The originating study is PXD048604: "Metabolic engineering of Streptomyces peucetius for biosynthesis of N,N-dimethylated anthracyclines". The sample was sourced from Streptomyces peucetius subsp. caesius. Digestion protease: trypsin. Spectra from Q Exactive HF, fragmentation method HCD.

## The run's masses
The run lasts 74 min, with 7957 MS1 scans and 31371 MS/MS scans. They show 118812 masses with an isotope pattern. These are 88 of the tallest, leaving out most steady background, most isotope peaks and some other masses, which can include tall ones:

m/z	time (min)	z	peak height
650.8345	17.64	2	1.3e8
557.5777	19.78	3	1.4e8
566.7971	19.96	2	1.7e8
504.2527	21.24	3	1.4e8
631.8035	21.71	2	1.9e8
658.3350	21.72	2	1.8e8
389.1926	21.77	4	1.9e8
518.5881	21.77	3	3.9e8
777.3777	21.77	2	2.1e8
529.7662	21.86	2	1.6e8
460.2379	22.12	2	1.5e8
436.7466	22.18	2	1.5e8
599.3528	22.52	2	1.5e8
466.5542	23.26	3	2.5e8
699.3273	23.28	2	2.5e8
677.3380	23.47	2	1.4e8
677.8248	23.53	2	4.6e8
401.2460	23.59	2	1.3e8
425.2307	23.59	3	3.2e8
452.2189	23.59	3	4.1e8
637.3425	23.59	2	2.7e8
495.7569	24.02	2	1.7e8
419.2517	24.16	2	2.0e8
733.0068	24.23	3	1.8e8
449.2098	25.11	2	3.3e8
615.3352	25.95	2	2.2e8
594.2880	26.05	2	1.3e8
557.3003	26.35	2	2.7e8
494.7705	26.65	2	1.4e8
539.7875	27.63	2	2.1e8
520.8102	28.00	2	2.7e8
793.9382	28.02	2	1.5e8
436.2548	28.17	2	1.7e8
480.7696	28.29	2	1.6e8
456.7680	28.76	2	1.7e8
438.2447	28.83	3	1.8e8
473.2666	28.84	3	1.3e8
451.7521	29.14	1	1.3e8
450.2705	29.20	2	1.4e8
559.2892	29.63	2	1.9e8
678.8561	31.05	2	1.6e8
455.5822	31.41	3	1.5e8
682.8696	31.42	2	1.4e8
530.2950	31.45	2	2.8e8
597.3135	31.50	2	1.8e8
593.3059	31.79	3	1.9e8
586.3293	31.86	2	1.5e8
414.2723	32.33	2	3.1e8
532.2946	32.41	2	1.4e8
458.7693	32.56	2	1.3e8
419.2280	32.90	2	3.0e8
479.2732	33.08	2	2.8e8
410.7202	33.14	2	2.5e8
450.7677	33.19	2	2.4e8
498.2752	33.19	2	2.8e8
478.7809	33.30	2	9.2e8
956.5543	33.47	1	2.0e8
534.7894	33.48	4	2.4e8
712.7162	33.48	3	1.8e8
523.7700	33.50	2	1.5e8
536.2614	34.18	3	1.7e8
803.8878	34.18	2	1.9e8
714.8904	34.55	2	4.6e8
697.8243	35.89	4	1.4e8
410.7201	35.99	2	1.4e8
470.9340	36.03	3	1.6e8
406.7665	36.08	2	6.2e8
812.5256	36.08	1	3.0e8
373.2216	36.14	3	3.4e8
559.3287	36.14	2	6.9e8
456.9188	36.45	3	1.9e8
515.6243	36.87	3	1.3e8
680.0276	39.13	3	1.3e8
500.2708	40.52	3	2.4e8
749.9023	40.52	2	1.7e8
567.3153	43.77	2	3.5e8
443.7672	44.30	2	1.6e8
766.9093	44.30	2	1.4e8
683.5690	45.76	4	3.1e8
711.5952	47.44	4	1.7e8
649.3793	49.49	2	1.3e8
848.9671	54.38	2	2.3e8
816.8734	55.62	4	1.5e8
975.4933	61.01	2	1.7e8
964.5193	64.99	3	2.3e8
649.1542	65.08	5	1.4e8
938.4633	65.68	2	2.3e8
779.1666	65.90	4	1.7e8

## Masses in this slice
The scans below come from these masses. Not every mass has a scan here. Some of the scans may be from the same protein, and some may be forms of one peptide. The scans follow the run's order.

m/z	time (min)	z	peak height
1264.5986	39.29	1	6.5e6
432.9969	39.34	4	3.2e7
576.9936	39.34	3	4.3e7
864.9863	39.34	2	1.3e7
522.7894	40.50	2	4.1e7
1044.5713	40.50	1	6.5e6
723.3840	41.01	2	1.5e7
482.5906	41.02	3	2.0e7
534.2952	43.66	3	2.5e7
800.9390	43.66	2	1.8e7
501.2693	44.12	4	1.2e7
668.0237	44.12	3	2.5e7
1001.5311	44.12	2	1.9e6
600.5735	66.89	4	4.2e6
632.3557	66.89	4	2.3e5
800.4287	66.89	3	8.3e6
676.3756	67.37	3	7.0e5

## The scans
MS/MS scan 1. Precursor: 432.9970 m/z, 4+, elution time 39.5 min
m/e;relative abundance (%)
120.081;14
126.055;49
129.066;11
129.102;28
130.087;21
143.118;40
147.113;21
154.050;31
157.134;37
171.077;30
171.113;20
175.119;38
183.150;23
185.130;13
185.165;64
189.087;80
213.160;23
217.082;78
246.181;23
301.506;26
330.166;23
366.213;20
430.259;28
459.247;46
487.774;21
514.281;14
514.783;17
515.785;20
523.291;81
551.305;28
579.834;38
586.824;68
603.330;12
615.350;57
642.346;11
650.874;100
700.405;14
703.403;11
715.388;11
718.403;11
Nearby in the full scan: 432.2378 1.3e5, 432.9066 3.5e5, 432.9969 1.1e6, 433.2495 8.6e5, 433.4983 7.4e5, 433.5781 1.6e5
First choice: SELVAALADRAEVTRK
Chance of being right: 99%
Protein: HU family DNA-binding protein (OGH68_13450, A0ABY6I5X0)
Marked peaks:
129.102	y1-H2O
130.087	y1-NH3
143.118	internal VA-CO
147.113	y1
157.134	internal AL-CO
171.113	internal VA
185.130	internal AL
185.165	internal LV-CO
189.087	a2
213.160	internal LV
217.082	b2
330.166	b3
430.259	y7²⁺
487.774	y8²⁺
514.281	y9-H2O²⁺
514.783	y9-NH3²⁺
523.291	y9²⁺
579.834	y10²⁺
615.350	y11²⁺
650.874	y12²⁺
700.405	y13²⁺
703.403	y6

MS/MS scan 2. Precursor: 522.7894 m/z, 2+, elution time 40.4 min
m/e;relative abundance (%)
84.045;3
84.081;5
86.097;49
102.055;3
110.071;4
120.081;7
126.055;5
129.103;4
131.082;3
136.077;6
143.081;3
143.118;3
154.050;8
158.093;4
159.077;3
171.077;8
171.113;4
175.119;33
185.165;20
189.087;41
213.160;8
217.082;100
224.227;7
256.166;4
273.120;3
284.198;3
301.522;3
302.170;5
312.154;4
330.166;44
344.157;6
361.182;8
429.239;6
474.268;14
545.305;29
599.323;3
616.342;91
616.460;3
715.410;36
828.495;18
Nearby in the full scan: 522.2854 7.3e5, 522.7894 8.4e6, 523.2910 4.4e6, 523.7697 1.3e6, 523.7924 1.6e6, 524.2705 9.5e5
First choice: SELVAALADR
Chance of being right: 99%
Protein: HU family DNA-binding protein (OGH68_13450, A0ABY6I5X0)
Marked peaks:
84.045	immonium E-H2O
86.097	immonium L/I
102.055	immonium E
143.081	internal AA
143.118	internal VA-CO
158.093	y1-NH3
171.113	internal VA
175.119	y1
185.165	internal LV-CO
189.087	a2
213.160	internal LV
217.082	b2
256.166	internal AAL
273.120	y2-NH3
284.198	internal LVA
302.170	a3
312.154	b3-H2O
330.166	b3
344.157	y3-NH3
361.182	y3
429.239	b4
474.268	y4
545.305	y5
616.342	y6
715.410	y7
828.495	y8

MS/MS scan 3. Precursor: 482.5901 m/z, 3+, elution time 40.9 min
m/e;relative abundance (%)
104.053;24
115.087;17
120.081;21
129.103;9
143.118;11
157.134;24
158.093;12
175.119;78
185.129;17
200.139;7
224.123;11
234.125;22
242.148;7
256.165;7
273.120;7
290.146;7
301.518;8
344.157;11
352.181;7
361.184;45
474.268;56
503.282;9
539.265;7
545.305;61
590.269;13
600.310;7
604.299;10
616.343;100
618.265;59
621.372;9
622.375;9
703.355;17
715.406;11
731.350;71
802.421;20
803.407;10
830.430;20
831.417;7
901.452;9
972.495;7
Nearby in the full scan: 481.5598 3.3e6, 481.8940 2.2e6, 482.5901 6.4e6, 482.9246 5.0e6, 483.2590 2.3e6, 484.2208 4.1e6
Relative to scan 2, this peptide measures about 401.18 Da heavier. Shared peaks include that scan's y1, y3, y4, y5, y6 and y7. Moved by the same mass: that scan's b2 to 618.265 (b5 here), b3 to 731.350 (b6 here).
First choice: MNRSELVAALADR
Chance of being right: 99%
Protein: HU family DNA-binding protein (OGH68_13450, A0ABY6I5X0)
Marked peaks:
104.053	immonium M
157.134	internal AL-CO
158.093	y1-NH3
175.119	y1
185.129	internal AL
256.165	internal AAL
273.120	y2-NH3
290.146	y2
344.157	y3-NH3
361.184	y3
474.268	y4
545.305	y5
590.269	a5
616.343	y6
618.265	b5
703.355	a6
715.406	y7
731.350	b6
901.452	b8
972.495	b9

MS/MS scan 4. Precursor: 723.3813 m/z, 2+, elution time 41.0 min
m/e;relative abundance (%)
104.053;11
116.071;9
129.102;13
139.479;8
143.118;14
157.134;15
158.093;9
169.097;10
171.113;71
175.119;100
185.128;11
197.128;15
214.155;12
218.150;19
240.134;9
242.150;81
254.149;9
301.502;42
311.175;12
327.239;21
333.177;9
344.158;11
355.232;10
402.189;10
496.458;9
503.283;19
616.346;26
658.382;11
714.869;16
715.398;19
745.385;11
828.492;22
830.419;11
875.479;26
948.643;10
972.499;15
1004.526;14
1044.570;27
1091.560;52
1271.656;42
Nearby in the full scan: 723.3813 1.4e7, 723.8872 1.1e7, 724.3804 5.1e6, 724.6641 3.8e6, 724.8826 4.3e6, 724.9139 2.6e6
The same neutral mass as scan 3, at another charge and at about the same time. Recurring here: scan 3's b9, y1, y6 and y7.
First choice: MNRSELVAALADR
Chance of being right: 99%
Protein: HU family DNA-binding protein (OGH68_13450, A0ABY6I5X0)
Marked peaks:
104.053	immonium M
158.093	y1-NH3
175.119	y1
344.158	y3-NH3
402.189	b3
616.346	y6
714.869	prec-NH3²⁺
715.398	y7
828.492	y8
830.419	b7
972.499	b9
1044.570	y10
1271.656	b12
Likely also present: IGAISESATLAVDAK, charge 2, m/z 723.40; its peaks: b2 171.113, y2 218.150, b3 242.150, y3 333.177, b4 355.232, y5 503.283, y9 875.479, y10 1004.526, y11 1091.560

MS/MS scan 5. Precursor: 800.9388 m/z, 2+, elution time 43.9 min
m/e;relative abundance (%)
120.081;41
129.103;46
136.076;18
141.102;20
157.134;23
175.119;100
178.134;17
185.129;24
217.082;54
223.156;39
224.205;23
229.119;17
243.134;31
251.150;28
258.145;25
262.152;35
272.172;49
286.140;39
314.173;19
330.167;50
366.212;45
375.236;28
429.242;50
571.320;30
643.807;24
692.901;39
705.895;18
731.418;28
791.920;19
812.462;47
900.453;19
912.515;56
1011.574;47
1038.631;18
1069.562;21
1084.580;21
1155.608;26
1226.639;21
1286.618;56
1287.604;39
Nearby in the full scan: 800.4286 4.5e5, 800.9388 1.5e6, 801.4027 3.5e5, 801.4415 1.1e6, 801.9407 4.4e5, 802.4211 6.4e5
Compared with scan 2, the neutral mass is about 556.30 Da heavier. Shared peaks include that scan's b2, b3 and y1.
First choice: SELVAALADRAEVTR
Chance of being right: 99%
Protein: HU family DNA-binding protein (OGH68_13450, A0ABY6I5X0)
Marked peaks:
175.119	y1
217.082	b2
330.167	b3
375.236	y3
692.901	y13²⁺
731.418	y6
900.453	y8-NH3
1084.580	y10-NH3
1155.608	y11-NH3
1226.639	b12

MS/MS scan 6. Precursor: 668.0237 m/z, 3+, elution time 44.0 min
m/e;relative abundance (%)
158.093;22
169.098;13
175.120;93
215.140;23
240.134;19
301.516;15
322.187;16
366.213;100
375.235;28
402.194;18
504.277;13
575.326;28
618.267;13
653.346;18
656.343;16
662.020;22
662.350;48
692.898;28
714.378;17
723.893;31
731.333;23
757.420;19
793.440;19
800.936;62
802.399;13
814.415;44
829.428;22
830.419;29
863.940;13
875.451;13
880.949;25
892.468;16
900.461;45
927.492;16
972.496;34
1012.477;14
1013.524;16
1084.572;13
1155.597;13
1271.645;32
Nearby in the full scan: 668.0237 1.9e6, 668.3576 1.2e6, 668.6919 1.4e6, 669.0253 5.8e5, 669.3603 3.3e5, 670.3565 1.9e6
Relative to scan 5, this peptide measures about 401.19 Da heavier. Recurring here: scan 5's y1, y3 and y13²⁺. Moved by the same mass: that scan's b2 to 618.267 (b5 here).
First choice: MNRSELVAALADRAEVTR
Chance of being right: 99%
Protein: HU family DNA-binding protein (OGH68_13450, A0ABY6I5X0)
Marked peaks:
158.093	y1-NH3
175.120	y1
366.213	y6²⁺
375.235	y3
402.194	b3
504.277	y4
618.267	b5
662.020	prec-H2O³⁺
662.350	prec-NH3³⁺
692.898	y13²⁺
714.378	b13²⁺
757.420	y14²⁺
800.936	y15²⁺
814.415	b15²⁺
829.428	y7-NH3
830.419	b7
863.940	b16²⁺
900.461	y8-NH3
927.492	y17-NH3²⁺
972.496	b9
1084.572	y10-NH3
1155.597	y11-NH3
1271.645	b12

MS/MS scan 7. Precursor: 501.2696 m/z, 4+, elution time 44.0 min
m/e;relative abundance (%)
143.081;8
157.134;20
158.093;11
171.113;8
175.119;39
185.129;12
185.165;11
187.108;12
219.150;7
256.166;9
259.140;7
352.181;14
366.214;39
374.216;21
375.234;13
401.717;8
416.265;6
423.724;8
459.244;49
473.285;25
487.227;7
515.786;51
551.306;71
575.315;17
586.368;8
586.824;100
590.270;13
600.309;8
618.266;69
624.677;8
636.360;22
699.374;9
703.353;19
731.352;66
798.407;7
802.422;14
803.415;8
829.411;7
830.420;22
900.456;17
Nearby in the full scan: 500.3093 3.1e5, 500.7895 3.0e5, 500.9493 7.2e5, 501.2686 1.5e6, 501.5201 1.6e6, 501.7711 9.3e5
Same neutral mass as scan 6, at another charge and at about the same time. Shared peaks include scan 6's b5, b7, y1, y3 and y6²⁺.
First choice: MNRSELVAALADRAEVTR
Chance of being right: 99%
Protein: HU family DNA-binding protein (OGH68_13450, A0ABY6I5X0)
Marked peaks:
143.081	internal AA
157.134	internal AL-CO
158.093	y1-NH3
171.113	internal VA
175.119	y1
185.129	internal AL
256.166	internal AAL
259.140	y2-NH3
366.214	y6²⁺
375.234	y3
423.724	y7²⁺
459.244	y8²⁺
487.227	internal NRSE
515.786	y9²⁺
551.306	y10²⁺
575.315	y5
586.824	y11²⁺
590.270	a5
618.266	b5
636.360	y12²⁺
703.353	a6
731.352	b6
802.422	a7
829.411	y7-NH3
830.420	b7
900.456	y8-NH3

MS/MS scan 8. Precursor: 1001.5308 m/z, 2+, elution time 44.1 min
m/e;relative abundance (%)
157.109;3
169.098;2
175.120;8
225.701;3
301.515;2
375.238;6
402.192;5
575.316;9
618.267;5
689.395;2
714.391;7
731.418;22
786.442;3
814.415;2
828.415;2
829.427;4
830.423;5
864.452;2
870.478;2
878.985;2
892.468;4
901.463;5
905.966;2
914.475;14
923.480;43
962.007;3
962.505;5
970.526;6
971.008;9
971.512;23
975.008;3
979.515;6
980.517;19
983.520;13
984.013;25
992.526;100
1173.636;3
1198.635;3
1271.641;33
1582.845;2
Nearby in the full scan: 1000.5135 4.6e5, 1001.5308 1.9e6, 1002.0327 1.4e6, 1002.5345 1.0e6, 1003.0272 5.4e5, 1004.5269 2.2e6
The same neutral mass as scan 6, in a different charge state and at about the same time. Recurring here: scan 6's b3, b5, b7, b12, b15²⁺, y1 and y3.
First choice: MNRSELVAALADRAEVTR
Chance of being right: 99%
Protein: HU family DNA-binding protein (OGH68_13450, A0ABY6I5X0)
Marked peaks:
157.109	y1-H2O
175.120	y1
375.238	y3
402.192	b3
575.316	y5
618.267	b5
714.391	y6-NH3
731.418	y6
814.415	b15²⁺
829.427	y7-NH3
830.423	b7
870.478	y16-NH3²⁺
878.985	y16²⁺
901.463	b8
905.966	b17-NH3²⁺
914.475	b17²⁺
992.526	prec-H2O²⁺
1271.641	b12
1582.845	y15-H2O

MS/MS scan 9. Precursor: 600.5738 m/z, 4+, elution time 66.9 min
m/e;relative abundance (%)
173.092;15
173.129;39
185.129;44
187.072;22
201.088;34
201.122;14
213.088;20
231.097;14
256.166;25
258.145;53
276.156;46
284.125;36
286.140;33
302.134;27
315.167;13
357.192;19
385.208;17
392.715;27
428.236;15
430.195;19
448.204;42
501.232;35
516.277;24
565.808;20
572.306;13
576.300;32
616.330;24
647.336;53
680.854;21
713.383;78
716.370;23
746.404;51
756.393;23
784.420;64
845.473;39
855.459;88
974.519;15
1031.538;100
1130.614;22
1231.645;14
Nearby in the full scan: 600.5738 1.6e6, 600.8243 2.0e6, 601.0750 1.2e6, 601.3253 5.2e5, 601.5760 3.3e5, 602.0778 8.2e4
First choice: KDADAVLAALAETVGEVVAKGDEK
Chance of being right: 99%
Protein: HU family DNA-binding protein (OGH68_13450, A0ABY6I5X0)
Marked peaks:
173.092	internal AE-CO
173.129	internal TV-CO
185.129	internal LA
187.072	internal DA
201.088	internal AE
201.122	internal TV
213.088	internal ET-H2O
231.097	internal ET
256.166	internal LAA
258.145	y2-H2O
276.156	y2
284.125	internal AET-H2O
286.140	internal DAV
302.134	internal AET
315.167	b3
357.192	b7²⁺
385.208	internal ALAE
392.715	b8²⁺
428.236	b9²⁺
430.195	b4
448.204	y4
501.232	b5
516.277	y10²⁺
565.808	y11²⁺
576.300	y5
616.330	y12²⁺
647.336	y6
680.854	y13²⁺
713.383	b7
716.370	y14²⁺
746.404	y7
784.420	b8
845.473	y8
855.459	b9
974.519	y9
1031.538	y10
1130.614	y11
1231.645	y12

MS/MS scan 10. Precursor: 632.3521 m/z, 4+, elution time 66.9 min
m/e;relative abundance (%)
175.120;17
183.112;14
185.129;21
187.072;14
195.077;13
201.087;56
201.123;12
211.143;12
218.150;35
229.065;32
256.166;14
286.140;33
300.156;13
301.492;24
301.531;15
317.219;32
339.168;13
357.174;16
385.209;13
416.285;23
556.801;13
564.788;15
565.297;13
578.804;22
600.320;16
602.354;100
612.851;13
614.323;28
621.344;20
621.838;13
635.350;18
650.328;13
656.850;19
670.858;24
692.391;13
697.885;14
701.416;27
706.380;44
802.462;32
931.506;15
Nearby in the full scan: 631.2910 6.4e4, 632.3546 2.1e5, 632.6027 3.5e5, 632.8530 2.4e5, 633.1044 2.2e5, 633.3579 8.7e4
First choice: AEVTRKDADAVLAALAETVGEVVAK
Chance of being right: 99%
Protein: HU family DNA-binding protein (OGH68_13450, A0ABY6I5X0)
Marked peaks:
185.129	internal LA
187.072	internal DA
201.087	b2
201.123	y2-NH3
218.150	y2
256.166	internal LAA
286.140	internal DAV
300.156	b3
317.219	y3
357.174	internal ADAV
385.209	internal ALAE
416.285	y4
578.804	b11²⁺
602.354	y6
635.350	b12²⁺
670.858	b13²⁺
701.416	y7
706.380	b14²⁺
802.462	y8
931.506	y9

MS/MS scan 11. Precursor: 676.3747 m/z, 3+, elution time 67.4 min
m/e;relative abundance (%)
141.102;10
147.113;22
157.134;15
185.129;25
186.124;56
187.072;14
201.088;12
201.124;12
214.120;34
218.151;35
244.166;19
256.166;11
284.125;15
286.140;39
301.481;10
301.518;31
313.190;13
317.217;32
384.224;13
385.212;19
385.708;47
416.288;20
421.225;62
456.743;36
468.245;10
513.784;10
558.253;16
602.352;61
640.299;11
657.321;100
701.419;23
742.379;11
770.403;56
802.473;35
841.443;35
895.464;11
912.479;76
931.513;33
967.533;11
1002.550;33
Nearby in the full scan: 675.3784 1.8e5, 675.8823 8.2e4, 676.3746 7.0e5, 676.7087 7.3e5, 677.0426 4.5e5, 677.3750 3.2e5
Relative to scan 10, the neutral mass is about 499.28 Da lighter. The peaks in common include scan 10's y2, y3, y4, y6, y7, y8 and y9. Moved by the same mass, divided by the ion's charge: scan 10's b12²⁺ to 385.708 (b7²⁺ here), b13²⁺ to 421.225 (b8²⁺ here), b14²⁺ to 456.743 (b9²⁺ here).
First choice: (+57.02)-KDADAVLAALAETVGEVVAK
Chance of being right: 75%
Also possible: K(+57.02)DADAVLAALAETVGEVVAK (15%)
The peaks do not settle the modification site.
Protein: HU family DNA-binding protein (OGH68_13450, A0ABY6I5X0)
Marked peaks (best match):
147.113	y1
157.134	internal LA-CO
185.129	internal LA
186.124	b1
187.072	internal DA
201.088	internal AE
201.124	y2-NH3
218.151	y2
256.166	internal LAA
284.125	b2-NH3
286.140	internal DAV
317.217	y3
385.212	internal ALAE
385.708	b7²⁺
416.288	y4
421.225	b8²⁺
456.743	b9²⁺
558.253	b5
602.352	y6
640.299	b6-NH3
657.321	b6
701.419	y7
770.403	b7
802.473	y8
841.443	b8
912.479	b9
931.513	y9
1002.550	y10

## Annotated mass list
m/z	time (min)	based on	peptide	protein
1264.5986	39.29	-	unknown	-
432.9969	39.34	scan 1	SELVAALADRAEVTRK	HU family DNA-binding protein (A0ABY6I5X0)
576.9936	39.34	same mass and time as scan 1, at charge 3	SELVAALADRAEVTRK	HU family DNA-binding protein (A0ABY6I5X0)
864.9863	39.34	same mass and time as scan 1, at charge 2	SELVAALADRAEVTRK	HU family DNA-binding protein (A0ABY6I5X0)
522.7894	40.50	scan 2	SELVAALADR	HU family DNA-binding protein (A0ABY6I5X0)
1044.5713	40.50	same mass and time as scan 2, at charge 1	SELVAALADR	HU family DNA-binding protein (A0ABY6I5X0)
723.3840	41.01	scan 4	MNRSELVAALADR	HU family DNA-binding protein (A0ABY6I5X0)
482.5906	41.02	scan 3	MNRSELVAALADR	HU family DNA-binding protein (A0ABY6I5X0)
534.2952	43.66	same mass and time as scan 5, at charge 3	SELVAALADRAEVTR	HU family DNA-binding protein (A0ABY6I5X0)
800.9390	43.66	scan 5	SELVAALADRAEVTR	HU family DNA-binding protein (A0ABY6I5X0)
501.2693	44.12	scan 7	MNRSELVAALADRAEVTR	HU family DNA-binding protein (A0ABY6I5X0)
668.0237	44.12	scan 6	MNRSELVAALADRAEVTR	HU family DNA-binding protein (A0ABY6I5X0)
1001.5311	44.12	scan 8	MNRSELVAALADRAEVTR	HU family DNA-binding protein (A0ABY6I5X0)
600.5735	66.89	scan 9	KDADAVLAALAETVGEVVAKGDEK	HU family DNA-binding protein (A0ABY6I5X0)
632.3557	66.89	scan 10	AEVTRKDADAVLAALAETVGEVVAK	HU family DNA-binding protein (A0ABY6I5X0)
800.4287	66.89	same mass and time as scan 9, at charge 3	KDADAVLAALAETVGEVVAKGDEK	HU family DNA-binding protein (A0ABY6I5X0)
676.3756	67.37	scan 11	(+57.02)-KDADAVLAALAETVGEVVAK (site uncertain)	HU family DNA-binding protein (A0ABY6I5X0)

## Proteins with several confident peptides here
- Scans 1, 2, 3, 4, 5, 6, 7, 8, 9, 10 and 11: 8 peptides of HU family DNA-binding protein (OGH68_13450, A0ABY6I5X0). These scans cover residues 1-42 of its 93 residues.